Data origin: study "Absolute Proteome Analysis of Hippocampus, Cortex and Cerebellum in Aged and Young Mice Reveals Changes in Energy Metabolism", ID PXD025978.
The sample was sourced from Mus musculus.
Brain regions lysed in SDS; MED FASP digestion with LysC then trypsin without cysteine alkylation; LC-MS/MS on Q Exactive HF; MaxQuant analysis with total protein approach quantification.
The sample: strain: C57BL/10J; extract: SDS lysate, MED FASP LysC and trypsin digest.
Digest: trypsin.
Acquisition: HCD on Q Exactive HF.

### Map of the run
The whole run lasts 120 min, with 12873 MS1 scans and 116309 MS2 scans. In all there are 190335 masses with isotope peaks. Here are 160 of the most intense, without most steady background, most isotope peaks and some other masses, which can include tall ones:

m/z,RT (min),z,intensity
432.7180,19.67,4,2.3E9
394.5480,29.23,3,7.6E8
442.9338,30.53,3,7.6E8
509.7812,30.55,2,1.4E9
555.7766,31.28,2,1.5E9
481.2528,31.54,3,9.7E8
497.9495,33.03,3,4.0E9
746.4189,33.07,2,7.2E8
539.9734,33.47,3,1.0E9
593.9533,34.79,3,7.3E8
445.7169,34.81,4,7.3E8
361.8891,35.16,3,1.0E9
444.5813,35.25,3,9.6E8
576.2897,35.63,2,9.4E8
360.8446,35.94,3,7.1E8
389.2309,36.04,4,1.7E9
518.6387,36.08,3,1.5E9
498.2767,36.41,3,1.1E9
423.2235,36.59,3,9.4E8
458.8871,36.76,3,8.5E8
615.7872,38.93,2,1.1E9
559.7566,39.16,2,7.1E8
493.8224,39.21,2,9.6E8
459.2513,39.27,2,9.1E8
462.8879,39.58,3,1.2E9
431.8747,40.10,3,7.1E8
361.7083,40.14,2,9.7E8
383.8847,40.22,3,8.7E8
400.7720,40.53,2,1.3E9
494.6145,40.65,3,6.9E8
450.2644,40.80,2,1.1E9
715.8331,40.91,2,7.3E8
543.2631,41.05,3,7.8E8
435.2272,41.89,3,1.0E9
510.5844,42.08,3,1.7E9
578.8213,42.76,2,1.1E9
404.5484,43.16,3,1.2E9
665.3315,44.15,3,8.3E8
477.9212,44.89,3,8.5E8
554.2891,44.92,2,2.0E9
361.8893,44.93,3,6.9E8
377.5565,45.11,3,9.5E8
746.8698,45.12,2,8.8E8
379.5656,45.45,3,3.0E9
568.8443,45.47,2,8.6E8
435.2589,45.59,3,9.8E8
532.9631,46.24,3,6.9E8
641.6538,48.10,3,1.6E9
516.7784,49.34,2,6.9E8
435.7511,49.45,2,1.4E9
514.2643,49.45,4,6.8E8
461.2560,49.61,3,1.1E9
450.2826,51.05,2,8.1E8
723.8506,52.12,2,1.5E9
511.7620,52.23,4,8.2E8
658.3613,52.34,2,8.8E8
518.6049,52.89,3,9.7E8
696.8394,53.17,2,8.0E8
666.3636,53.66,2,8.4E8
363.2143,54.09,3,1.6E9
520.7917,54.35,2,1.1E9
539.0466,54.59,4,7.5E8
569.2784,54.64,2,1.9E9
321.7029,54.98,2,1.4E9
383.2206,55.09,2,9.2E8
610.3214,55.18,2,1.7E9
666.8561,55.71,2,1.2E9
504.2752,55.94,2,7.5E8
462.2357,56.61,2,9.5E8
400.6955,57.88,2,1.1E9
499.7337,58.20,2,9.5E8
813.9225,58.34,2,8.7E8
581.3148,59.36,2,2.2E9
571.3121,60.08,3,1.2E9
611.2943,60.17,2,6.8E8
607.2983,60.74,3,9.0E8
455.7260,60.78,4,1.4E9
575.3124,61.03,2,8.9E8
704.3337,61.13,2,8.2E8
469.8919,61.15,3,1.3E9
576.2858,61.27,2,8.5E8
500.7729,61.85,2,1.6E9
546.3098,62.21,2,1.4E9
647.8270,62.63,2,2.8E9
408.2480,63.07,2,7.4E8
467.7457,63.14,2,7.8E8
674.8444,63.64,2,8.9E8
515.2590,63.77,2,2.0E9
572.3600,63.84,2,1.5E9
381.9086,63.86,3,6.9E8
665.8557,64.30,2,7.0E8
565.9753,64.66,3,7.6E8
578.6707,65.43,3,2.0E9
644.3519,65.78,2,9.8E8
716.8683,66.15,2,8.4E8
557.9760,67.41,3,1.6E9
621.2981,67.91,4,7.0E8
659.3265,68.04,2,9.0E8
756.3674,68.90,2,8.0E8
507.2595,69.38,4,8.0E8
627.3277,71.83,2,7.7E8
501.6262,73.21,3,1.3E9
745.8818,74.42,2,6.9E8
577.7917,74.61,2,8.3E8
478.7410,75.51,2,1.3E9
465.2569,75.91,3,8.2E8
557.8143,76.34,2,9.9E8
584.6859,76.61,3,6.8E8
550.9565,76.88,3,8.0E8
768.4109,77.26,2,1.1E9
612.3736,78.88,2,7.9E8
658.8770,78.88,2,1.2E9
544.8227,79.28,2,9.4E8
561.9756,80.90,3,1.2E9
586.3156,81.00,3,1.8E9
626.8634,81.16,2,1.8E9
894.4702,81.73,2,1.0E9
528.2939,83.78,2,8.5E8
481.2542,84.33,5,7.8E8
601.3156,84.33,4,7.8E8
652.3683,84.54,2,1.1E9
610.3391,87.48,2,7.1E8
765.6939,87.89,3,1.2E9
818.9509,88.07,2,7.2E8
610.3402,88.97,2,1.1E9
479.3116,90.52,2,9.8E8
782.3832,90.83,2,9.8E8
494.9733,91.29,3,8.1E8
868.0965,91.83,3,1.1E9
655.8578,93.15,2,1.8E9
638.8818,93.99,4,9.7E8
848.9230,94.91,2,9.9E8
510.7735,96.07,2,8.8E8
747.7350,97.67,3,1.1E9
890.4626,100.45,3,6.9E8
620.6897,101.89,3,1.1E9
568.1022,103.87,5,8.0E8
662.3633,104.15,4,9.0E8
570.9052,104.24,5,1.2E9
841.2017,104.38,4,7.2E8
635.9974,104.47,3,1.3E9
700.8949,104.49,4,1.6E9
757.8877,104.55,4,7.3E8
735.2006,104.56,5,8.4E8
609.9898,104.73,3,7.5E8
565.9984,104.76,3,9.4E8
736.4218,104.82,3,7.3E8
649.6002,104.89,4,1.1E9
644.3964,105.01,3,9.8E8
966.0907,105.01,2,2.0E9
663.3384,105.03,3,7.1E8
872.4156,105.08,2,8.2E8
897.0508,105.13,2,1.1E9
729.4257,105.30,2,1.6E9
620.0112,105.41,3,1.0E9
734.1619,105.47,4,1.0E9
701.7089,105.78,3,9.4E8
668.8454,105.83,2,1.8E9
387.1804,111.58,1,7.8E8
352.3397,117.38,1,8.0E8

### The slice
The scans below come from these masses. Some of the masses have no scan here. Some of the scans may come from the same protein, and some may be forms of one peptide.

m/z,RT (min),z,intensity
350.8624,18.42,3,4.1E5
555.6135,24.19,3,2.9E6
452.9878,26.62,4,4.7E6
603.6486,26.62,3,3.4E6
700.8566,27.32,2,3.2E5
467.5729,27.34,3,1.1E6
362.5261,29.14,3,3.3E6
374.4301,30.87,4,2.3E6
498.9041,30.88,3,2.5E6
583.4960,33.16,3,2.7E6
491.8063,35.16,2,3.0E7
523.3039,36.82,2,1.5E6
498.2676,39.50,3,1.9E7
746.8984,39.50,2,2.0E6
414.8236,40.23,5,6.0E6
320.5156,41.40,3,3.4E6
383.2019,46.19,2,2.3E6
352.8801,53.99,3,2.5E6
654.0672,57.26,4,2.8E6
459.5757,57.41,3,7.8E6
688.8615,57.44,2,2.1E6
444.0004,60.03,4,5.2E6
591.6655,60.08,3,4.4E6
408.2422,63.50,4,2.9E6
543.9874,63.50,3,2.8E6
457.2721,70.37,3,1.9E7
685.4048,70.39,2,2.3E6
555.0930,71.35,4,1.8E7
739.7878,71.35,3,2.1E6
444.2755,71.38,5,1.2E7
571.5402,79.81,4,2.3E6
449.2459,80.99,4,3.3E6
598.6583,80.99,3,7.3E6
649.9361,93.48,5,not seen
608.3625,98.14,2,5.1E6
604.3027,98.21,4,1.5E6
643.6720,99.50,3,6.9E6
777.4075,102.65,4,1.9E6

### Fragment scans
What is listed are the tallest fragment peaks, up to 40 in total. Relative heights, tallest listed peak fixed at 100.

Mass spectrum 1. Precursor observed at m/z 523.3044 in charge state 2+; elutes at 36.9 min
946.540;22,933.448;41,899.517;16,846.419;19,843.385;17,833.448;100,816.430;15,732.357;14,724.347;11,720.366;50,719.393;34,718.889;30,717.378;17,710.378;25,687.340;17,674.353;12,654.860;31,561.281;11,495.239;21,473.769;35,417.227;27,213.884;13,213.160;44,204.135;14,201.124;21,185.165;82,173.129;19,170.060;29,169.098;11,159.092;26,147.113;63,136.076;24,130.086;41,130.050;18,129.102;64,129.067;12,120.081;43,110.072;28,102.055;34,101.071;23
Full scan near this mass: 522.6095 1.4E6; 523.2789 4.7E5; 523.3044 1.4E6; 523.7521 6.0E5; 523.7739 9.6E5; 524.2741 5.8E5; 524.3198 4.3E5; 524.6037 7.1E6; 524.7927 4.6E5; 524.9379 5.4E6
Marked peaks: 147.113 [y1 +K], 720.366 [y6], 833.448 [y7 +I], 417.227 [y7(2+)], 946.540 [y8 +L], 473.769 [y8(2+)], 213.160 [b2 +VL], 129.102 [y1-18], 130.086 [y1-17], 185.165 [a2], 173.129 [IS-28 internal], 201.124 [IS internal], 101.071 [imm. Q]
Ranking:
1. VLISRSQDK [confident, 98%]
From: Very-long-chain 3-oxoacyl-CoA reductase (Hsd17b12, O70503)

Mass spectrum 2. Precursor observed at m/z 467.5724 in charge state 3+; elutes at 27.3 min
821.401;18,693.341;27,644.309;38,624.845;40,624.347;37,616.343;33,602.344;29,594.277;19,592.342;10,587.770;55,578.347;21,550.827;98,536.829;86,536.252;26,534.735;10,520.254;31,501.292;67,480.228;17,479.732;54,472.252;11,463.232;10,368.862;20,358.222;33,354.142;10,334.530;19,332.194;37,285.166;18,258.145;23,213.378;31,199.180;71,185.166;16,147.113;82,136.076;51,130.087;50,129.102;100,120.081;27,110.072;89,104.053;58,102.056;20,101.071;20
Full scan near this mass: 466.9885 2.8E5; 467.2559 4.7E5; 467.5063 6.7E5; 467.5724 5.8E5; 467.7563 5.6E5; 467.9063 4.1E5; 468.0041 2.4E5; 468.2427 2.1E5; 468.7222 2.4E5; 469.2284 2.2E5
Marked peaks: 147.113 [y1 +K], 594.277 [y6], 693.341 [y7 +V], 821.401 [y8 +Q], 479.732 [y9(2+) +H], 587.770 [y11(2+) +SE], 644.309 [y12(2+) +L], 129.102 [y1-18], 130.087 [y1-17], 199.180 [a2], 354.142 [SEH internal], 101.071 [imm. Q], 102.056 [imm. E], 110.072 [imm. H]
Ranking:
1. LLSEHQVTSSGDK [confident, 99%]
From: Tyrosine-protein kinase ABL2 (Abl2, Q4JIM5)

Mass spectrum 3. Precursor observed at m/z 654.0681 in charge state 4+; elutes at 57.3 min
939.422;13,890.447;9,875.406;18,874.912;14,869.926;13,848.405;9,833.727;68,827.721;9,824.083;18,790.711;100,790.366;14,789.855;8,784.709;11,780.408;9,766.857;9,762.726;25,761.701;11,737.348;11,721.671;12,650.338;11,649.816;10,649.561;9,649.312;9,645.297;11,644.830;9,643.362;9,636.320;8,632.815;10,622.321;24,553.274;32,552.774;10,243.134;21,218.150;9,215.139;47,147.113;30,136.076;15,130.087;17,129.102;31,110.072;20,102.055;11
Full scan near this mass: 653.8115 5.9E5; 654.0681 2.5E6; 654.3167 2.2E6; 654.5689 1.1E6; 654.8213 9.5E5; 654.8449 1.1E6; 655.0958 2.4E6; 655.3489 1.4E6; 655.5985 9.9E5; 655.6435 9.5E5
Marked peaks: 147.113 [y1 +K], 218.150 [y2 +A], 622.321 [y6], 737.348 [y7 +D], 761.701 [y20(3+)], 790.711 [y21(3+) +S], 833.727 [y22(3+) +E], 243.134 [b2 +LE], 869.926 [b15(2+)], 129.102 [y1-18], 130.087 [y1-17], 215.139 [a2], 649.312 [prec-18(4+)], 649.561 [prec-17(4+)], 102.055 [imm. E], 110.072 [imm. H], 136.076 [imm. Y], 649.816 [prec-17(4+) iso1]
Ranking:
1. LESSVSERISRFDTMHDGPSYAK with an M+1 precursor [fairly confident, 90%]
From: Neurabin-1 (Ppp1r9a, H3BJD6)

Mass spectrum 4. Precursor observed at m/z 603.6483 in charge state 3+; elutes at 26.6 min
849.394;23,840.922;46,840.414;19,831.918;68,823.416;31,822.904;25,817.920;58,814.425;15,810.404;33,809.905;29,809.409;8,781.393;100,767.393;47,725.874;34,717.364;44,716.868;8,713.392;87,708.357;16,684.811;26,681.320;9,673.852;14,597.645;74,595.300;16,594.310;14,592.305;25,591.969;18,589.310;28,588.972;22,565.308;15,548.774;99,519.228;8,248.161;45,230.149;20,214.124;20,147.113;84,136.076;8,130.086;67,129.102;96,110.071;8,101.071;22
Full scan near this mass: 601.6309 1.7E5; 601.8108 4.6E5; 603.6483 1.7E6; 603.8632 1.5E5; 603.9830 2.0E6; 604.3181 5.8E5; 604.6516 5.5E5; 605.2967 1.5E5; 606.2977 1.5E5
Marked peaks: 147.113 [y1 +K], 248.161 [y2 +T], 681.320 [y6], 548.774 [y10(2+)], 713.392 [b6], 673.852 [b12(2+)], 717.364 [b13(2+) +S], 781.393 [b14(2+) +Q], 831.918 [b15(2+) +T], 129.102 [y1-18], 130.086 [y1-17], 230.149 [y2-18], 708.357 [b13-18(2+)], 822.904 [b15-18(2+)], 597.645 [prec-18(3+)], 101.071 [imm. Q]
Ranking:
1. INRTLDTTGRMSSQTK [fairly confident, 90%]
From: Carnitine O-palmitoyltransferase 1, liver isoform (Cpt1a, P97742)

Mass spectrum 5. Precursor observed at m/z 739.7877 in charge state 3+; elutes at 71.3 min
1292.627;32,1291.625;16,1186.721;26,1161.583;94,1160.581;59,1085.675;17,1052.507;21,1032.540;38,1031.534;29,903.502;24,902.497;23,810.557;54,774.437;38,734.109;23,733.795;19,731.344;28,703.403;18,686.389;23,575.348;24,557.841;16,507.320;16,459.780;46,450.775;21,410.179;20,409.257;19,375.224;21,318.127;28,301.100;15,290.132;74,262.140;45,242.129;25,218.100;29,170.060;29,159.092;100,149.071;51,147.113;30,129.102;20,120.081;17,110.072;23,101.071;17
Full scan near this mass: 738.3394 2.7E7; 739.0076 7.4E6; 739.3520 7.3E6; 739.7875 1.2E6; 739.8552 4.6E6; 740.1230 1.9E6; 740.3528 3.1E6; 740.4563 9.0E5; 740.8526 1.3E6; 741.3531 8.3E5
Marked peaks: 147.113 [y1 +K], 810.557 [y7], 1085.675 [y10 +SST], 1186.721 [y11 +T], 409.257 [b7(2+)], 459.780 [b8(2+) +T], 129.102 [y1-18], 450.775 [b8-18(2+)], 507.320 [b9-18(2+)], 557.841 [b10-18(2+)], 734.109 [prec-17(3+)], 110.072 [imm. H]
Ranking:
1. LSRLPLHTLTSSTPVVLVRK [fairly confident, 90%]
From: Transmembrane protein 11, mitochondrial (Tmem11, Q8BK08)

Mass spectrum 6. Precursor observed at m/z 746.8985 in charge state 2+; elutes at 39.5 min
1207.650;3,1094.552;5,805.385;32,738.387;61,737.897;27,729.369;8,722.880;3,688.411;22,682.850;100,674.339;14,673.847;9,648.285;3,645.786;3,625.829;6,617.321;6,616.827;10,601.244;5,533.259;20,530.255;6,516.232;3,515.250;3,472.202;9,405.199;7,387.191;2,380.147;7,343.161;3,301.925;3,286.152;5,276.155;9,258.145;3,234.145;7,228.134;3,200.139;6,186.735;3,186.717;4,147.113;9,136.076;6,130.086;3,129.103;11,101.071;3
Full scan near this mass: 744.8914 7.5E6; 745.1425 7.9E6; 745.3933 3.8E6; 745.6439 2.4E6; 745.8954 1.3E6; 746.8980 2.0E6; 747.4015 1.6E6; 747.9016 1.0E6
Marked peaks: 147.113 [y1 +K], 688.411 [y6], 1094.552 [y9 +YQD], 1207.650 [y10 +I], 286.152 [b2 +[Acetyl]-SR], 805.385 [b6], 616.827 [b10(2+)], 673.847 [b11(2+) +N], 129.103 [y1-18], 130.086 [y1-17], 530.255 [b9-17(2+)], 737.897 [prec-18(2+)], 738.387 [prec-17(2+)], 387.191 [DSAL internal], 101.071 [imm. Q], 136.076 [imm. Y]
Ranking:
1. [Acetyl]-SRIYQDSALRNK [fairly confident, 90%]
From: Arpin (Arpin, Q9D0A3)

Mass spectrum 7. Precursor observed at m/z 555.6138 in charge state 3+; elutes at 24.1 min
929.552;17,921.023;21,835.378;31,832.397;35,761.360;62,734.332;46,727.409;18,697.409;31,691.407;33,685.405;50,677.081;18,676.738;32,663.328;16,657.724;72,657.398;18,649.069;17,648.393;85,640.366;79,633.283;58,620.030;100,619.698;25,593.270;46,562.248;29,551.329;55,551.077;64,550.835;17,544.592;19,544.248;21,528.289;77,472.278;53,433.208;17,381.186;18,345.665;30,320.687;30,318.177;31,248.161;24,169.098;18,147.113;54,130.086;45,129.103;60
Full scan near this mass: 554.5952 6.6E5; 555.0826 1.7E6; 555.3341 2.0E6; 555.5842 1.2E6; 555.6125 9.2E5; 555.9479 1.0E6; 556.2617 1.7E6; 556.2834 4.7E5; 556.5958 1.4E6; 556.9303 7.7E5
Marked peaks: 147.113 [y1 +K], 472.278 [y4 +PVE], 640.366 [y6 +PA], 320.687 [y6(2+)], 663.328 [b6], 129.103 [y1-18], 130.086 [y1-17]
Ranking:
1. FRQGSSTSSSPAPVEK [fairly confident, 90%]
From: Protein MON2 homolog (Mon2, Q80TL7)

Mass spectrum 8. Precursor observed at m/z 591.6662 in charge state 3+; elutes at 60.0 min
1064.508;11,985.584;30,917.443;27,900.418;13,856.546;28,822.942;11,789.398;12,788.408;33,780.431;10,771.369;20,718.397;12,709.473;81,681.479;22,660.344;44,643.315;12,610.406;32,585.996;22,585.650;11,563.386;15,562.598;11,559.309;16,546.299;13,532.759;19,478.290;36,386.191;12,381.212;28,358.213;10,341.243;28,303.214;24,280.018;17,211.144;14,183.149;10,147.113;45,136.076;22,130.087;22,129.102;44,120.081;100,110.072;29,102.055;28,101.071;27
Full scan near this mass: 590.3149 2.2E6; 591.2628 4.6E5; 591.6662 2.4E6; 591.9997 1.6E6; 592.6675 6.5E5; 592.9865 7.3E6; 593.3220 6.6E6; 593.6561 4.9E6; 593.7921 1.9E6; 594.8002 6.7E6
Marked peaks: 147.113 [y1 +K], 303.214 [y2 +R], 546.299 [y4 +QD], 660.344 [y5 +N], 788.408 [y6 +Q], 917.443 [y7 +E], 1064.508 [y8 +F], 532.759 [y8(2+)], 610.406 [b6], 709.473 [b7 +V], 856.546 [b8 +F], 985.584 [b9 +E], 129.102 [y1-18], 130.087 [y1-17], 643.315 [y5-17], 771.369 [y6-17], 386.191 [y6-17(2+)], 900.418 [y7-17], 681.479 [a7], 585.996 [prec-17(3+)], 101.071 [imm. Q], 102.055 [imm. E], 120.081 [imm. F]
Ranking:
1. LGRLLGVFEQNQDRK [confident, 99%]
From: Diphosphoinositol polyphosphate phosphohydrolase 3-alpha (Nudt10, P0C027)

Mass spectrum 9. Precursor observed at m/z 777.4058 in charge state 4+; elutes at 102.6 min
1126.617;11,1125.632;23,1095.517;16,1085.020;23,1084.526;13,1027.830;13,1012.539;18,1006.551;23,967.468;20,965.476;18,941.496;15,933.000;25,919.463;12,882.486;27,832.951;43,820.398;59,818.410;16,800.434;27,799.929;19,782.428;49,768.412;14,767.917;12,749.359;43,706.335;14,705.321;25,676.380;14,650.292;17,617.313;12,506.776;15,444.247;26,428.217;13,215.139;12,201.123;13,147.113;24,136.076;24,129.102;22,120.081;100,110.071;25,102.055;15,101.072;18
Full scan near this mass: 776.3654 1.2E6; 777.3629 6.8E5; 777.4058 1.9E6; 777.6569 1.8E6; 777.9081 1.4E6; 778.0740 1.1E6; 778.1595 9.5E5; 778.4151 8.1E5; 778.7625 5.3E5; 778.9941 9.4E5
Marked peaks: 147.113 [y1 +K], 676.380 [y12(2+)], 782.428 [y14(2+) +PD], 832.951 [y15(2+) +T], 882.486 [y16(2+) +V], 933.000 [y17(2+) +T], 1006.551 [y18(2+) +F], 650.292 [b6], 749.359 [b7 +V], 820.398 [b8 +A], 967.468 [b9 +F], 1095.517 [b10 +Q], 129.102 [y1-18], 201.123 [TV internal], 101.072 [imm. Q], 102.055 [imm. E], 110.071 [imm. H], 120.081 [imm. F]
Ranking:
1. [Acetyl]-AEAHQAVAFQFTVTPDGIDLRLSHEALK [fairly confident, 90%]
From: Carnitine O-palmitoyltransferase 1, liver isoform (Cpt1a, P97742)

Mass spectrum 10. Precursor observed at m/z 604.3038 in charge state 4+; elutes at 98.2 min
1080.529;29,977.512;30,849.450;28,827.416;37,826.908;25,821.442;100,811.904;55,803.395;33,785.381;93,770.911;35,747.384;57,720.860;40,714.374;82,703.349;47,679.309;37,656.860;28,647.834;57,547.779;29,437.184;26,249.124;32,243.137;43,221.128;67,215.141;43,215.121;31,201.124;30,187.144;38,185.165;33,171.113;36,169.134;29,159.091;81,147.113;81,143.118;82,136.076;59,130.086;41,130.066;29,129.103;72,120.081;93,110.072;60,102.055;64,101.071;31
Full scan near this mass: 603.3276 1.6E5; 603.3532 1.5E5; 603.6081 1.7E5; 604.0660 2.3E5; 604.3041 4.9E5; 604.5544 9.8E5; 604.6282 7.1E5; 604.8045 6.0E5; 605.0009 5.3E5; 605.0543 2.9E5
Marked peaks: 147.113 [y1 +K], 977.512 [y8], 1080.529 [y9 +C], 647.834 [y11(2+) +TL], 747.384 [y13(2+) +AQ], 811.904 [y14(2+) +E], 243.137 [b2 +LE], 679.309 [b5 +SYW], 129.103 [y1-18], 130.086 [y1-17], 703.349 [y12-17(2+)], 803.395 [y14-17(2+)], 215.141 [a2], 437.184 [SYW internal], 101.071 [imm. Q], 102.055 [imm. E], 110.072 [imm. H], 136.076 [imm. Y], 159.091 [imm. W]
Ranking:
1. LESYWIEAQTLCHTVNEHLK [fairly confident, 90%]
From: Neurabin-1 (Ppp1r9a, H3BJD6)

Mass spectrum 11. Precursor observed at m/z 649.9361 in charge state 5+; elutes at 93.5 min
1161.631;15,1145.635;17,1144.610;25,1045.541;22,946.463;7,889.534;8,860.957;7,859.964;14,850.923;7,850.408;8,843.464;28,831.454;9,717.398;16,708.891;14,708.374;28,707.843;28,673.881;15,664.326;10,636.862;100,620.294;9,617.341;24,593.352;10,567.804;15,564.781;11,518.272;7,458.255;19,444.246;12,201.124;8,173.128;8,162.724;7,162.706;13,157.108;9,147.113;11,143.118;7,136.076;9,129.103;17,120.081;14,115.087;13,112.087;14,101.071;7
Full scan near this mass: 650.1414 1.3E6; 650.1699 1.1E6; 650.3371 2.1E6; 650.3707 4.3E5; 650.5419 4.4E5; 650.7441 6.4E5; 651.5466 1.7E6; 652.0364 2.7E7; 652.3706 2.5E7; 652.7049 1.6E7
Marked peaks: 147.113 [y1 +K], 564.781 [y10(2+)], 664.326 [y12(2+) +AQ], 707.843 [y13(2+) +S], 850.408 [y16(2+) +DGI], 518.272 [b10(2+)], 567.804 [b11(2+) +V], 617.341 [b12(2+) +V], 673.881 [b13(2+) +L], 717.398 [b14(2+) +S], 831.454 [b16(2+) +ID], 859.964 [b17(2+) +G], 129.103 [y1-18], 620.294 [y11-17(2+)], 708.891 [b14-17(2+)], 101.071 [imm. Q], 112.087 [imm. R-17]
Ranking:
1. ASQAHVRIGDVVLSIDGISAQGMTHLEAQNK [fairly confident, 90%]
From: PDZ and LIM domain protein 5 (Pdlim5, Q8CI51)

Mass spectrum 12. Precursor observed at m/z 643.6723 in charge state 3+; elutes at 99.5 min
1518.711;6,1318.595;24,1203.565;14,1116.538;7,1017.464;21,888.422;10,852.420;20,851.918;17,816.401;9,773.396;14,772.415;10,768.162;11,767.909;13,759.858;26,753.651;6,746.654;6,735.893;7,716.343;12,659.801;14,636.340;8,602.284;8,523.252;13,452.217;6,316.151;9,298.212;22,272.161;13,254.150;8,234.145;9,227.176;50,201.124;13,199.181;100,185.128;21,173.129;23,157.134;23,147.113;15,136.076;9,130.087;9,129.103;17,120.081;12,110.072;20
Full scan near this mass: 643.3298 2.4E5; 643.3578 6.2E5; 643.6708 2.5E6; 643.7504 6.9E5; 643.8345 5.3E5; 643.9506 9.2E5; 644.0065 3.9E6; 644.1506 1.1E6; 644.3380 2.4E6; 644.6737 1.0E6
Marked peaks: 147.113 [y1 +K], 636.340 [y11(2+)], 201.124 [b2 +VT], 1116.538 [b10], 1203.565 [b11 +S], 129.103 [y1-18], 130.087 [y1-17], 173.129 [a2]
Ranking:
1. VTLSQENTQDSLPLQQK [leaning, 70%]
From: Cell division control protein 6 homolog (Cdc6, O89033), if the peptide is right

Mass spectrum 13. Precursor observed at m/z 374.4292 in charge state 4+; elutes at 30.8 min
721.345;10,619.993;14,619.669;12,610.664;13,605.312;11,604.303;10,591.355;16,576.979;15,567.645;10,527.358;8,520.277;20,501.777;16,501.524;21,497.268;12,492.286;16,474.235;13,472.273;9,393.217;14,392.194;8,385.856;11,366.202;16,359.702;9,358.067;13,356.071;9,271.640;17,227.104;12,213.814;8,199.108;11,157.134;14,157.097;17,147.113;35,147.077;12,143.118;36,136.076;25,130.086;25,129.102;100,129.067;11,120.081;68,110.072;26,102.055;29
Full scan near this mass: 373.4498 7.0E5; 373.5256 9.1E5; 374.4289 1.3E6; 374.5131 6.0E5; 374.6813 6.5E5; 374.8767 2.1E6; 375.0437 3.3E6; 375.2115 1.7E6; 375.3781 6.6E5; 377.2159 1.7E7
Marked peaks: 147.113 [y1 +K], 366.202 [y6(2+)], 474.235 [y8(2+) +TD], 129.102 [y1-18], 130.086 [y1-17], 102.055 [imm. E], 110.072 [imm. H], 120.081 [imm. F]
Ranking:
1. FSSPETDSHRFGK [fairly confident, 90%]
From: Carnitine O-palmitoyltransferase 1, liver isoform (Cpt1a, P97742)

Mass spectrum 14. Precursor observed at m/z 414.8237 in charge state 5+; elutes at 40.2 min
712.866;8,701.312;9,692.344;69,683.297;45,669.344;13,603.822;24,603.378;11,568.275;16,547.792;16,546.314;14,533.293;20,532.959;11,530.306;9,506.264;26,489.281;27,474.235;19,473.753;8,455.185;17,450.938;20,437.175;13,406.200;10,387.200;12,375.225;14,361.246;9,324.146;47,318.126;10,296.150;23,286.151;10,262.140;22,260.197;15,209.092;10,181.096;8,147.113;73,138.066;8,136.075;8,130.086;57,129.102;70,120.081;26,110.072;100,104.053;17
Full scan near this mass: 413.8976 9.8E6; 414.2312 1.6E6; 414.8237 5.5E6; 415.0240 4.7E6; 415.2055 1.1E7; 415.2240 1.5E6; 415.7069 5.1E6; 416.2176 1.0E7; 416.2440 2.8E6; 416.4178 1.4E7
Marked peaks: no assignments
Ranking: unidentified

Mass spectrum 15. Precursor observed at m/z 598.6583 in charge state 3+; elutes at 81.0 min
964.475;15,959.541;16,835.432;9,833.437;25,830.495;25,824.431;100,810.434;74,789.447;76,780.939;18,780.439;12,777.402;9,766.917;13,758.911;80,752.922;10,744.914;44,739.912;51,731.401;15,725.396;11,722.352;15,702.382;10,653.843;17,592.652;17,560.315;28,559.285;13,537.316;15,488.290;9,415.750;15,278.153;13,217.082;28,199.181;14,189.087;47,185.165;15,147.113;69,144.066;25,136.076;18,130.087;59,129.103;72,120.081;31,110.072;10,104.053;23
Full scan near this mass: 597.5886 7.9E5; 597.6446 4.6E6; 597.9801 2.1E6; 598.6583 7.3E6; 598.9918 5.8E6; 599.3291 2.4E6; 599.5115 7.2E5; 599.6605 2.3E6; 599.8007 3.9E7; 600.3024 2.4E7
Marked peaks: 147.113 [y1 +K], 278.153 [y2 +M], 488.290 [y4 +PL], 830.495 [y7 +SVR], 415.750 [y7(2+)], 959.541 [y8 +E], 739.912 [y12(2+)], 789.447 [y13(2+) +V], 560.315 [y14(3+) +T], 217.082 [b2 +DT], 559.285 [b5 +VSR], 722.352 [b6 +Y], 835.432 [b7 +L], 964.475 [b8 +E], 653.843 [b11(2+) +SVR], 758.911 [b13(2+) +PL], 824.431 [b14(2+) +M], 129.103 [y1-18], 130.087 [y1-17], 731.401 [y12-17(2+)], 780.439 [y13-18(2+)], 780.939 [y13-17(2+)], 189.087 [a2], 592.652 [prec-18(3+)], 104.053 [imm. M], 136.076 [imm. Y]
Ranking:
1. DTVSRYLESVRPLMK [confident, 99%]
From: Carnitine O-palmitoyltransferase 1, liver isoform (Cpt1a, P97742)

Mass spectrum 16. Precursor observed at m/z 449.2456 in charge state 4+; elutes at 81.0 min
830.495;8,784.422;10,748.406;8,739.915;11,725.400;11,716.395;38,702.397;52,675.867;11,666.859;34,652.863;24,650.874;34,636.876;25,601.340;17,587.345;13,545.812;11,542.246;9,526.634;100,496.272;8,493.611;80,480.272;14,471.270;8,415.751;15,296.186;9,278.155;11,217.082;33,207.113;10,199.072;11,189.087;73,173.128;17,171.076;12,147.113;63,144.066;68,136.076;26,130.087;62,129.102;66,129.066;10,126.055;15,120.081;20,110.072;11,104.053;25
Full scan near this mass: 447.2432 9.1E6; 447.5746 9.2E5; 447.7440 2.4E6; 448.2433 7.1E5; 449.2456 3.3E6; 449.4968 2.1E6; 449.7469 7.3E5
Same neutral mass as scan 15, at another charge and at about the same time. Recurring here: scan 15's b2, y1, y2, y7, y7(2+) and y12(2+).
Marked peaks: 147.113 [y1 +K], 278.155 [y2 +M], 830.495 [y7], 415.751 [y7(2+)], 480.272 [y8(2+) +E], 739.915 [y12(2+)], 493.611 [y12(3+)], 526.634 [y13(3+) +V], 217.082 [b2 +DT], 129.102 [y1-18], 130.087 [y1-17], 471.270 [y4-17], 199.072 [b2-18], 189.087 [a2], 104.053 [imm. M], 136.076 [imm. Y]
Ranking:
1. DTVSRYLESVRPLMK [fairly confident, 90%]
From: Carnitine O-palmitoyltransferase 1, liver isoform (Cpt1a, P97742)

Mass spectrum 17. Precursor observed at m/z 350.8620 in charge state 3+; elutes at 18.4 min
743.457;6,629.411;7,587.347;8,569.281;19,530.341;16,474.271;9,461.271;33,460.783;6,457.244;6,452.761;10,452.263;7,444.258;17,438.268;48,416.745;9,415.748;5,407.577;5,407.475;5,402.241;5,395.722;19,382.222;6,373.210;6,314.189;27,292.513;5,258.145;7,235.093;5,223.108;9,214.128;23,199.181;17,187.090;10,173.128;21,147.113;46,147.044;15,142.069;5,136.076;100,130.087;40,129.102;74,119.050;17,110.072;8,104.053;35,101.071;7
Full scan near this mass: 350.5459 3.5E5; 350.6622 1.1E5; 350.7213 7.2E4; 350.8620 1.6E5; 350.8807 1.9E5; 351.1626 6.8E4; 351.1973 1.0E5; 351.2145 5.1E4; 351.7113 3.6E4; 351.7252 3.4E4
Marked peaks: 147.113 [y1 +K], 530.341 [y4 +NRI], 629.411 [y5 +V], 743.457 [y6 +N], 415.748 [y7(2+) +S], 444.258 [y8(2+) +G], 129.102 [y1-18], 130.087 [y1-17], 136.076 [imm. Y]
Ranking:
1. YGSNVNRIK [confident, 99%]
From: Neurabin-1 (Ppp1r9a, H3BJD6)

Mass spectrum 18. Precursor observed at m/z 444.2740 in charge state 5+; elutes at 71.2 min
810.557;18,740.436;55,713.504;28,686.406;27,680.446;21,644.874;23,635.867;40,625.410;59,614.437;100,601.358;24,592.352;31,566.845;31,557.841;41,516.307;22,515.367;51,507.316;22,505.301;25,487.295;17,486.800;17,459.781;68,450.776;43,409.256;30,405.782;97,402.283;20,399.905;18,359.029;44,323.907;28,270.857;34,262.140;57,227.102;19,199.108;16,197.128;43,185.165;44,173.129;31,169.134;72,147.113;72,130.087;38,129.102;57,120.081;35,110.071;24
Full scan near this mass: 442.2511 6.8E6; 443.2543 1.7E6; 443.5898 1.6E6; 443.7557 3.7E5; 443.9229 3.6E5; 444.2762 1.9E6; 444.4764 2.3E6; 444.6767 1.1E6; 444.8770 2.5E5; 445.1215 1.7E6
The same neutral mass as scan 5, in a different charge state and at about the same time. The peaks in common include scan 5's b7(2+), b8(2+), y1 and y7.
Marked peaks: 147.113 [y1 +K], 402.283 [y3 +VR], 515.367 [y4 +L], 614.437 [y5 +V], 713.504 [y6 +V], 810.557 [y7 +P], 405.782 [y7(2+)], 270.857 [y7(3+)], 680.446 [b6], 409.256 [b7(2+) +H], 459.781 [b8(2+) +T], 566.845 [b10(2+) +LT], 129.102 [y1-18], 130.087 [y1-17], 450.776 [b8-18(2+)], 507.316 [b9-18(2+)], 557.841 [b10-18(2+)], 601.358 [b11-18(2+)], 644.874 [b12-18(2+)], 173.129 [a2], 169.134 [PV-28 internal], 197.128 [PV internal], 199.108 [TP internal], 110.071 [imm. H]
Ranking:
1. LSRLPLHTLTSSTPVVLVRK [confident, 99%]
From: Transmembrane protein 11, mitochondrial (Tmem11, Q8BK08)

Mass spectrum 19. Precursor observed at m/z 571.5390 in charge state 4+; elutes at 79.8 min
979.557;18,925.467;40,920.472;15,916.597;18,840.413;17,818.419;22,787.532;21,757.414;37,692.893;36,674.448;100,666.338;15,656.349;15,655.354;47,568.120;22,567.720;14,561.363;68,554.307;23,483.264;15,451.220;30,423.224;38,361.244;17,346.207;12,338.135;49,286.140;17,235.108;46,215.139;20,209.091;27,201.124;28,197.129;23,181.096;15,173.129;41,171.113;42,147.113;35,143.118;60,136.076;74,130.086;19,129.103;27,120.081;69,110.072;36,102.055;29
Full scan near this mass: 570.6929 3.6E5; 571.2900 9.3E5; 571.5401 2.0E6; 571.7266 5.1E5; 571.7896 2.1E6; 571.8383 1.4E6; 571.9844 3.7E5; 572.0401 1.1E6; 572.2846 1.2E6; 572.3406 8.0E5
Marked peaks: 147.113 [y1 +K], 346.207 [y4 +AGA], 483.264 [y5 +H], 554.307 [y6 +A], 655.354 [y7 +T], 818.419 [y8 +Y], 840.413 [y16(2+)], 925.467 [y18(2+) +GL], 666.338 [y19(3+) +F], 171.113 [b2 +VA], 286.140 [b3 +D], 129.103 [y1-18], 130.086 [y1-17], 201.124 [y2-17], 143.118 [a2], 110.072 [imm. H], 120.081 [imm. F], 136.076 [imm. Y]
Ranking:
1. VADFGLSRLMTGDTYTAHAGAK with an M+1 precursor [fairly confident, 90%]
From: Tyrosine-protein kinase ABL2 (Abl2, Q4JIM5) (or a close relative)

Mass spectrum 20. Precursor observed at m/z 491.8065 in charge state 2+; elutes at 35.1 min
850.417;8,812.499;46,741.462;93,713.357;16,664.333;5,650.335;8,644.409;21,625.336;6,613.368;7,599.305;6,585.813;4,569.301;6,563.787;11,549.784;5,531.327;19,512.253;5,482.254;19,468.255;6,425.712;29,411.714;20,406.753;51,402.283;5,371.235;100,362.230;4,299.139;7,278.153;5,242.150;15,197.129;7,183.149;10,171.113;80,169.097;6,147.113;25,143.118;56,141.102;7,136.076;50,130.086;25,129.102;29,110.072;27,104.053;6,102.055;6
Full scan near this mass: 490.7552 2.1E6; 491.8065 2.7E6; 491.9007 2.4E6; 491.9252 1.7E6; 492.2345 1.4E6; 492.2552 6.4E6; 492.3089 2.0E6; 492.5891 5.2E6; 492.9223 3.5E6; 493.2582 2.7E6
Marked peaks: no assignments
Ranking: none found
Part of the spectrum fits: VTRPDSGHLYAMK (3+), giving 147.113 [y1], 278.153 [y2], 512.253 [y4], 569.301 [b5], 625.336 [y5], 713.357 [b7], 850.417 [b8]

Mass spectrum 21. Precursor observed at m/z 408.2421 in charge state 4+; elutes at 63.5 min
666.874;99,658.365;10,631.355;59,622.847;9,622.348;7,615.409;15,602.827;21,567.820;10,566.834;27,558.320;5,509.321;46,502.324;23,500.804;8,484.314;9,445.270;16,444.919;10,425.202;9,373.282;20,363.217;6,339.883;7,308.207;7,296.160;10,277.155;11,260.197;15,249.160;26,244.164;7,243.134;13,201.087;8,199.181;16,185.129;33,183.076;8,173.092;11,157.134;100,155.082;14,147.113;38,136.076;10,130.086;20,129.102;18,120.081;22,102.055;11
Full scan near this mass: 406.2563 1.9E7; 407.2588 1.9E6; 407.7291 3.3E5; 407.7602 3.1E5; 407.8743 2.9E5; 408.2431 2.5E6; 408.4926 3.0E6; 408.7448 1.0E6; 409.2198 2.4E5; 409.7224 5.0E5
Marked peaks: 147.113 [y1 +K], 509.321 [y8(2+)], 339.883 [y8(3+)], 566.834 [y9(2+) +D], 631.355 [y10(2+) +E], 666.874 [y11(2+) +A], 444.919 [y11(3+)], 185.129 [b2 +AL], 129.102 [y1-18], 130.086 [y1-17], 500.804 [y8-17(2+)], 558.320 [y9-17(2+)], 622.348 [y10-18(2+)], 622.847 [y10-17(2+)], 658.365 [y11-17(2+)], 157.134 [a2], 173.092 [AE-28 internal], 183.076 [AE-18 internal], 201.087 [AE internal], 102.055 [imm. E], 120.081 [imm. F]
Ranking:
1. ALLAEDARFQRLVK [fairly confident, 90%]
From: FAST kinase domain-containing protein 4 (Tbrg4, Q91YM4)

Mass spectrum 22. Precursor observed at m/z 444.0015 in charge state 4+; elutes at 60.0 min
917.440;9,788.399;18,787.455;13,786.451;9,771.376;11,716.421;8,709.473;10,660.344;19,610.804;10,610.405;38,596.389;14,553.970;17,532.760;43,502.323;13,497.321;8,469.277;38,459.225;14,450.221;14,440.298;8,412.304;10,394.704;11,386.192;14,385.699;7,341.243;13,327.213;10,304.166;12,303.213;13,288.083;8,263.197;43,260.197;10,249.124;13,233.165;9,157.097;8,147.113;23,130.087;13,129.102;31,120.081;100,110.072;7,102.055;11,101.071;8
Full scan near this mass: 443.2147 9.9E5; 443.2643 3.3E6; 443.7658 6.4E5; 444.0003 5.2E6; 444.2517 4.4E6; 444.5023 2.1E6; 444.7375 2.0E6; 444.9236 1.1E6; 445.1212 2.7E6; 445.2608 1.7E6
The same neutral mass as scan 8, in a different charge state and at about the same time. Shared peaks include scan 8's b6, b7, y1, y2, y5, y6, y7 and y8(2+).
Marked peaks: 147.113 [y1 +K], 303.213 [y2 +R], 660.344 [y5 +NQD], 788.399 [y6 +Q], 394.704 [y6(2+)], 917.440 [y7 +E], 459.225 [y7(2+)], 532.760 [y8(2+) +F], 610.804 [y10(2+) +GV], 553.970 [y14(3+)], 327.213 [b3 +LGR], 440.298 [b4 +L], 610.405 [b6 +LG], 709.473 [b7 +V], 129.102 [y1-18], 130.087 [y1-17], 771.376 [y6-17], 385.699 [y6-18(2+)], 386.192 [y6-17(2+)], 450.221 [y7-18(2+)], 412.304 [a4], 157.097 [GV internal], 304.166 [GVF internal], 101.071 [imm. Q], 102.055 [imm. E], 120.081 [imm. F]
Ranking:
1. LGRLLGVFEQNQDRK [confident, 99%]
From: Diphosphoinositol polyphosphate phosphohydrolase 3-alpha (Nudt10, P0C027)

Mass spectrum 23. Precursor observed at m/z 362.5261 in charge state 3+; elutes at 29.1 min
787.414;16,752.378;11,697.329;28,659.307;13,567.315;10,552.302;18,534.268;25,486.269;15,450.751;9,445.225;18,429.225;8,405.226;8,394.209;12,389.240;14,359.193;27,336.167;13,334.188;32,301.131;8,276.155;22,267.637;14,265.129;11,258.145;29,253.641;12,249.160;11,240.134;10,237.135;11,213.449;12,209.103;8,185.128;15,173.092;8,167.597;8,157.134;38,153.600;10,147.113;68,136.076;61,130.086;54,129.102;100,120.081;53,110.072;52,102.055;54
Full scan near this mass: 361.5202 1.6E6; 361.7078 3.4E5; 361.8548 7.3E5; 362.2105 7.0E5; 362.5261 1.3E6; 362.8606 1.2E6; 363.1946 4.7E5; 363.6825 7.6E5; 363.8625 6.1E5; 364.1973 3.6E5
Marked peaks: 147.113 [y1 +K], 276.155 [y2 +E], 389.240 [y3 +L], 552.302 [y4 +Y], 752.378 [y6 +AE], 445.225 [y7(2+) +H], 334.188 [b3 +PVH], 167.597 [b3(2+)], 405.226 [b4 +A], 534.268 [b5 +E], 267.637 [b5(2+)], 697.329 [b6 +Y], 129.102 [y1-18], 130.086 [y1-17], 258.145 [y2-18], 209.103 [HA internal], 237.135 [VH internal], 102.055 [imm. E], 110.072 [imm. H], 136.076 [imm. Y]
Ranking:
1. PVHAEYLEK [confident, 99%]
From: Diphosphoinositol polyphosphate phosphohydrolase 3-alpha (Nudt10, P0C027) (or a close relative)

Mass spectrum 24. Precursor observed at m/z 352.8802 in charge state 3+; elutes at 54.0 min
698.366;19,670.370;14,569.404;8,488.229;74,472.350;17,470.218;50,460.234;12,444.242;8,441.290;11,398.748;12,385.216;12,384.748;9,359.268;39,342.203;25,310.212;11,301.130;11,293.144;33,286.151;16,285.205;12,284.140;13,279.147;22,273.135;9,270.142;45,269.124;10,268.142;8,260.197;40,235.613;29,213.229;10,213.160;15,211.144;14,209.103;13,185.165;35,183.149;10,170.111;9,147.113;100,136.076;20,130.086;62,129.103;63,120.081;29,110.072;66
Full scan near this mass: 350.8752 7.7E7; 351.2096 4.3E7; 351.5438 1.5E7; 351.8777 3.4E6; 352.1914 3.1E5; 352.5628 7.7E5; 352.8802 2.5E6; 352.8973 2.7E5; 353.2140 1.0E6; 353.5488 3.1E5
Marked peaks: 147.113 [y1 +K], 260.197 [y2 +I], 359.268 [y3 +V], 472.350 [y4 +L], 569.404 [y5 +P], 285.205 [y5(2+)], 286.151 [b2 +ER], 385.216 [b3 +V], 488.229 [b4 +C], 293.144 [b5(2+) +P], 698.366 [b6 +L], 129.103 [y1-18], 130.086 [y1-17], 268.142 [b2-18], 269.124 [b2-17], 470.218 [b4-18], 235.613 [b4-18(2+)], 284.140 [b5-18(2+)], 460.234 [a4], 670.370 [a6], 183.149 [PL-28 internal], 185.165 [LV-28 internal], 211.144 [PL internal], 213.160 [LV internal], 310.212 [PLV internal]
Ranking:
1. ERVCPLVIK [confident, 99%]
From: Protein MON2 homolog (Mon2, Q80TL7)

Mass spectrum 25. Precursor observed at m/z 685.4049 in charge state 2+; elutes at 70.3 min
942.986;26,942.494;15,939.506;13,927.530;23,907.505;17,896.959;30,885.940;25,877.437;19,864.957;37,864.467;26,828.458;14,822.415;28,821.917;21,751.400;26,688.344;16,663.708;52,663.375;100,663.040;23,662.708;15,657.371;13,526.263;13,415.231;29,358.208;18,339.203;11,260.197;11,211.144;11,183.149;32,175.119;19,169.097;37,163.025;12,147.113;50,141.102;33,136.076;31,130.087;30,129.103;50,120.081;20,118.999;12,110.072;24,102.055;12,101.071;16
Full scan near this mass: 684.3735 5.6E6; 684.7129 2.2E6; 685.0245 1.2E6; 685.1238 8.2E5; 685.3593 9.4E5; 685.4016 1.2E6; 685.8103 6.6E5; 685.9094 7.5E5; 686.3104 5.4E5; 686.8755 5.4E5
Marked peaks: 175.119 [y1 +R], 688.344 [y6], 102.055 [imm. E]
Ranking:
1. VTRLVLPGMVER [tentative, 60%]
From: Very-long-chain 3-oxoacyl-CoA reductase (Hsd17b12, O70503), if the peptide is right

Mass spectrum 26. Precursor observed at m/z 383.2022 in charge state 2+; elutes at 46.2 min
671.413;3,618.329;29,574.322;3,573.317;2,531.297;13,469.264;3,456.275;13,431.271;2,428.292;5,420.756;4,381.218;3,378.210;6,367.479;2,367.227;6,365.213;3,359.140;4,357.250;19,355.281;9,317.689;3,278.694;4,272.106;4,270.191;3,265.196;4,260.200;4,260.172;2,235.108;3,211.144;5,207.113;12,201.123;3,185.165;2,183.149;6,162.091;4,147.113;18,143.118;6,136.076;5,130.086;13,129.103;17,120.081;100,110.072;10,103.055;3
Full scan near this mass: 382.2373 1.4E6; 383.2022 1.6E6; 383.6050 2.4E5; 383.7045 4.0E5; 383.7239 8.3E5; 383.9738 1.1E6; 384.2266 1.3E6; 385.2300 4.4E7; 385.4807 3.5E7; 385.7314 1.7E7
Marked peaks: 147.113 [y1 +K], 260.200 [y2 +I], 357.250 [y3 +P], 531.297 [y5 +CA], 618.329 [y6 +S], 235.108 [b2 +FS], 129.103 [y1-18], 130.086 [y1-17], 207.113 [a2], 183.149 [PI-28 internal], 211.144 [PI internal], 272.106 [CAP internal], 359.140 [SCAP internal], 120.081 [imm. F]
Ranking:
1. FSCAPIK [confident, 99%]
From: Neurabin-1 (Ppp1r9a, H3BJD6)

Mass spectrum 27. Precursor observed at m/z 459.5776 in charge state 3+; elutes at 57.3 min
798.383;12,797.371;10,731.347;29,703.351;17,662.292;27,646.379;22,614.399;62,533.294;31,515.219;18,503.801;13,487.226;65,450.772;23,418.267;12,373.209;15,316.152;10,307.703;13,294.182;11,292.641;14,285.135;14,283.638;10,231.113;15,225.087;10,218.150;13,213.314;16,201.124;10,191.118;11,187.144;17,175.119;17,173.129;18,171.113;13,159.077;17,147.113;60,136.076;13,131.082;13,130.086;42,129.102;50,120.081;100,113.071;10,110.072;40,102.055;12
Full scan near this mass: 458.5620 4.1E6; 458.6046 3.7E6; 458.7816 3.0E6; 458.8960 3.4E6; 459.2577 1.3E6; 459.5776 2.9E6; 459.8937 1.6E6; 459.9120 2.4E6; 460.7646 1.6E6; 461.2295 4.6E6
Marked peaks: 147.113 [y1 +K], 218.150 [y2 +A], 418.267 [y4 +SL], 533.294 [y5 +D], 646.379 [y6 +I], 487.226 [b5], 292.641 [b6(2+) +P], 731.347 [b7 +F], 129.102 [y1-18], 130.086 [y1-17], 201.124 [y2-17], 283.638 [b6-18(2+)], 703.351 [a7], 316.152 [IDS internal], 120.081 [imm. F]
Ranking:
1. TRGDGPFIDSLAK [confident, 99%]
From: Arpin (Arpin, Q9D0A3)

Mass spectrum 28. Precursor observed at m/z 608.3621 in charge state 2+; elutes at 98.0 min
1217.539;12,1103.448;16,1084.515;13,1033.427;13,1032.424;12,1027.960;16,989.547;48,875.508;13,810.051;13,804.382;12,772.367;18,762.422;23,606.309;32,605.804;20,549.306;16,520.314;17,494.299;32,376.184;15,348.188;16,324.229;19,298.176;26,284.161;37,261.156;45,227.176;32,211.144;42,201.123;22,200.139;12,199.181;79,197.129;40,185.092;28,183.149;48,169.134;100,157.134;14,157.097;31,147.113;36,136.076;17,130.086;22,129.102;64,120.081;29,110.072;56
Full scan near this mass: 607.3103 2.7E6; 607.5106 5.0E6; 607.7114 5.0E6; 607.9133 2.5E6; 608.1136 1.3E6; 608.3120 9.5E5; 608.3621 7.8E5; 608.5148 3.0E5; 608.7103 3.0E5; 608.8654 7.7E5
Marked peaks: 147.113 [y1 +K], 549.306 [y5], 762.422 [y7 +NV], 875.508 [y8 +I], 989.547 [y9 +N], 227.176 [b2 +LI], 129.102 [y1-18], 130.086 [y1-17], 199.181 [a2]
Ranking:
1. LININVLSVCK [confident, 99%]
From: Very-long-chain 3-oxoacyl-CoA reductase (Hsd17b12, O70503)

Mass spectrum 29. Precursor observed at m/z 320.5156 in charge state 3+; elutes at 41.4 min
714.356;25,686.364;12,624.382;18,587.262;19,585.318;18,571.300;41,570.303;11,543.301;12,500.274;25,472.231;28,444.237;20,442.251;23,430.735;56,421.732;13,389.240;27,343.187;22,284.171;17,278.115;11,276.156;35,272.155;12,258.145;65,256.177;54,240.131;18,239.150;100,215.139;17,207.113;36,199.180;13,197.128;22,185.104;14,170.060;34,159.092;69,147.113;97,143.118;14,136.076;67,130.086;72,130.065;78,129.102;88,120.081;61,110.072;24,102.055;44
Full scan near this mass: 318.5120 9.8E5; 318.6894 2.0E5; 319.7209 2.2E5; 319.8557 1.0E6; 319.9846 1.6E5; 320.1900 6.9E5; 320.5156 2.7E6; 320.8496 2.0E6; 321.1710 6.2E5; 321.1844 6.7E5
Marked peaks: 147.113 [y1 +K], 276.156 [y2 +E], 389.240 [y3 +L], 430.735 [y6(2+) +RWE], 256.177 [b2 +VR], 571.300 [b4 +WE], 129.102 [y1-18], 130.086 [y1-17], 258.145 [y2-18], 500.274 [y4-18], 421.732 [y6-18(2+)], 239.150 [b2-17], 120.081 [b2-17(2+)], 543.301 [a4], 343.187 [RW internal], 472.231 [RWE internal], 585.318 [RWEL internal], 102.055 [imm. E], 159.092 [imm. W]
Ranking:
1. VRWELEK [confident, 99%]
From: Neurabin-1 (Ppp1r9a, H3BJD6)

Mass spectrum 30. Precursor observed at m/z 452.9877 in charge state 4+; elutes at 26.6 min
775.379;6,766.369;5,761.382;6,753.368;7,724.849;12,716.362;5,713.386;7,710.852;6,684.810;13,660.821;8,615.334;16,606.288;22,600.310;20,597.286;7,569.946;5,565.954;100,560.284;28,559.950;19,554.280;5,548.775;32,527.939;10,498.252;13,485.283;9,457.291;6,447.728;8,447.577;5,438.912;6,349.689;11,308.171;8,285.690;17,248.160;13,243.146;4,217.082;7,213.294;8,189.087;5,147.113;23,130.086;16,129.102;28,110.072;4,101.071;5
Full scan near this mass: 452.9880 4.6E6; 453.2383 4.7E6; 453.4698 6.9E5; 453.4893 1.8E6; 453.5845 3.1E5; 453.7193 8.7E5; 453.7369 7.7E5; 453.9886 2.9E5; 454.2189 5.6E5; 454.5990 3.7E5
Same neutral mass as scan 4, at another charge and at about the same time. The peaks in common include scan 4's y1, y2 and y10(2+).
Marked peaks: 147.113 [y1 +K], 248.160 [y2 +T], 447.728 [y8(2+)], 498.252 [y9(2+) +T], 548.775 [y10(2+) +T], 606.288 [y11(2+) +D], 527.939 [y14(3+) +RTL], 565.954 [y15(3+) +N], 485.283 [b4], 243.146 [b4(2+)], 129.102 [y1-18], 130.086 [y1-17], 597.286 [y11-18(2+)], 457.291 [a4], 189.087 [DT-28 internal], 217.082 [DT internal], 101.071 [imm. Q]
Ranking:
1. INRTLDTTGRMSSQTK [confident, 99%]
From: Carnitine O-palmitoyltransferase 1, liver isoform (Cpt1a, P97742)

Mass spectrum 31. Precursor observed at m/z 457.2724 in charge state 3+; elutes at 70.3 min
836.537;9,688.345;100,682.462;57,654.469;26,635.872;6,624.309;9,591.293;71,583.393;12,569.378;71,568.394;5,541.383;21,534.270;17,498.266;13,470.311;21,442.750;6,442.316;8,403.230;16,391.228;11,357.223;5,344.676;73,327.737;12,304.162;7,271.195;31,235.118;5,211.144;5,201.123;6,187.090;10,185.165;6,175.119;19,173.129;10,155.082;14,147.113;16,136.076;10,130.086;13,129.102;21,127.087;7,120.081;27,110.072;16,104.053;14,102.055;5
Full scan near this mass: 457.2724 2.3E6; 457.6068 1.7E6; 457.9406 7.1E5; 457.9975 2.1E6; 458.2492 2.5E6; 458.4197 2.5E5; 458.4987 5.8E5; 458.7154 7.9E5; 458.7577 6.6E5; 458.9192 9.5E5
Marked peaks: 175.119 [y1 +R], 304.162 [y2 +E], 403.230 [y3 +V], 534.270 [y4 +M], 591.293 [y5 +G], 688.345 [y6 +P], 344.676 [y6(2+)], 635.872 [y11(2+)], 201.123 [b2 +VT], 357.223 [b3 +R], 470.311 [b4 +L], 569.378 [b5 +V], 682.462 [b6 +L], 836.537 [b8 +PG], 173.129 [a2], 442.316 [a4], 541.383 [a5], 654.469 [a6], 127.087 [PG-28 internal], 155.082 [PG internal], 211.144 [LP internal], 102.055 [imm. E], 104.053 [imm. M]
Ranking:
1. VTRLVLPGMVER [confident, 99%]
From: Very-long-chain 3-oxoacyl-CoA reductase (Hsd17b12, O70503)

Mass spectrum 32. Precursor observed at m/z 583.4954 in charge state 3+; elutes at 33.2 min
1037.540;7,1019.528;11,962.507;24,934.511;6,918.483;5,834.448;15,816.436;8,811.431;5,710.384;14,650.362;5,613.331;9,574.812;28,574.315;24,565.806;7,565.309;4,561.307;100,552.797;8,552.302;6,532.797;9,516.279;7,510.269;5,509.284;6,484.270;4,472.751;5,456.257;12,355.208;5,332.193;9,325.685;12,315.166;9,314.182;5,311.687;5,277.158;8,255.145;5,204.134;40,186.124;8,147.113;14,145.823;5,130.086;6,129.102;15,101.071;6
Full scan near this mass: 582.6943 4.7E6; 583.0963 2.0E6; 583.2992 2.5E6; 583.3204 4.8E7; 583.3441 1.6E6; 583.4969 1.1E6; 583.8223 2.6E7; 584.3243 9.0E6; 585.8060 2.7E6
Marked peaks: no assignments
Ranking: not identified

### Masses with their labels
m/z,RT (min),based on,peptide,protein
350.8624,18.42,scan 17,YGSNVNRIK,Ppp1r9a
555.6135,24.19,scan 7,FRQGSSTSSSPAPVEK,Mon2
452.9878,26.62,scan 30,INRTLDTTGRMSSQTK,Cpt1a
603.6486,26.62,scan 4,INRTLDTTGRMSSQTK,Cpt1a
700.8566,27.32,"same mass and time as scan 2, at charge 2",LLSEHQVTSSGDK,Abl2
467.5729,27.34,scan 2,LLSEHQVTSSGDK,Abl2
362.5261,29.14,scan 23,PVHAEYLEK,Nudt10 (or a close relative)
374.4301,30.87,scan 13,FSSPETDSHRFGK,Cpt1a
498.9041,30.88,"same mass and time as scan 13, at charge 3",FSSPETDSHRFGK,Cpt1a
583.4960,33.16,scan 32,not assigned,-
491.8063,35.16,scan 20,not assigned,-
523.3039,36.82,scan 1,VLISRSQDK,Hsd17b12
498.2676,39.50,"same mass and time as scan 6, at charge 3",[Acetyl]-SRIYQDSALRNK,Arpin
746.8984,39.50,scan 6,[Acetyl]-SRIYQDSALRNK,Arpin
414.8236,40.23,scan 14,not assigned,-
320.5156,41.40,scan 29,VRWELEK,Ppp1r9a
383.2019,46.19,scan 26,FSCAPIK,Ppp1r9a
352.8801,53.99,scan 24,ERVCPLVIK,Mon2
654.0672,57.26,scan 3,LESSVSERISRFDTMHDGPSYAK with an M+1 precursor,Ppp1r9a
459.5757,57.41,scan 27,TRGDGPFIDSLAK,Arpin
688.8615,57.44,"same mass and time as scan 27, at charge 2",TRGDGPFIDSLAK,Arpin
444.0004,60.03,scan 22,LGRLLGVFEQNQDRK,Nudt10
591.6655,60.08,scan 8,LGRLLGVFEQNQDRK,Nudt10
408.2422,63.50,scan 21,ALLAEDARFQRLVK,Tbrg4
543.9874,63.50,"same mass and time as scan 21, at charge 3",ALLAEDARFQRLVK,Tbrg4
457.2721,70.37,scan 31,VTRLVLPGMVER,Hsd17b12
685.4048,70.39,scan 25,VTRLVLPGMVER (uncertain),"Hsd17b12, if the peptide is right"
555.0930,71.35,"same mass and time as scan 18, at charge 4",LSRLPLHTLTSSTPVVLVRK,Tmem11
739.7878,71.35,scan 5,LSRLPLHTLTSSTPVVLVRK,Tmem11
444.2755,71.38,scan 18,LSRLPLHTLTSSTPVVLVRK,Tmem11
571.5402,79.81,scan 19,VADFGLSRLMTGDTYTAHAGAK with an M+1 precursor,Abl2 (or a close relative)
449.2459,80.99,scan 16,DTVSRYLESVRPLMK,Cpt1a
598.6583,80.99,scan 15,DTVSRYLESVRPLMK,Cpt1a
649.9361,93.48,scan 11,ASQAHVRIGDVVLSIDGISAQGMTHLEAQNK,Pdlim5
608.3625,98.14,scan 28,LININVLSVCK,Hsd17b12
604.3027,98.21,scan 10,LESYWIEAQTLCHTVNEHLK,Ppp1r9a
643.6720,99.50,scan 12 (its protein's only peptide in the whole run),VTLSQENTQDSLPLQQK (uncertain),"Cdc6, if the peptide is right (rests on one peptide)"
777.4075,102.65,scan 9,[Acetyl]-AEAHQAVAFQFTVTPDGIDLRLSHEALK,Cpt1a

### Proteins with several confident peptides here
- Scans 1, 28 and 31: 3 peptides of Very-long-chain 3-oxoacyl-CoA reductase (Hsd17b12, O70503). These scans cover residues 78-86 and 157-179 of its 312 residues. Scan 25 may belong here too.
- Scans 2 and 19: 2 peptides of Tyrosine-protein kinase ABL2 (Abl2, Q4JIM5). These scans cover residues 425-446 and 960-972 of its 1182 residues. 1 of the peptides could also come from a close relative.
- Scans 3, 10, 17, 26 and 29: 5 peptides of Neurabin-1 (Ppp1r9a, H3BJD6). These scans cover residues 59-67, 116-138, 460-466, 710-716 and 733-752 of its 1292 residues.
- Scans 4, 9, 13, 15, 16 and 30: 4 peptides of Carnitine O-palmitoyltransferase 1, liver isoform (Cpt1a, P97742). These scans cover residues 2-29, 87-102, 181-195 and 740-752 of its 773 residues.
- Scans 6 and 27: 2 peptides of Arpin (Arpin, Q9D0A3). These scans cover residues 2-13 and 162-174 of its 226 residues.
- Scans 7 and 24: 2 peptides of Protein MON2 homolog (Mon2, Q80TL7). These scans cover residues 272-280 and 288-303 of its 1715 residues.
- Scans 8, 22 and 23: 2 peptides of Diphosphoinositol polyphosphate phosphohydrolase 3-alpha (Nudt10, P0C027). These scans cover residues 76-90 and 134-142 of its 164 residues. 1 of the peptides could also come from a close relative.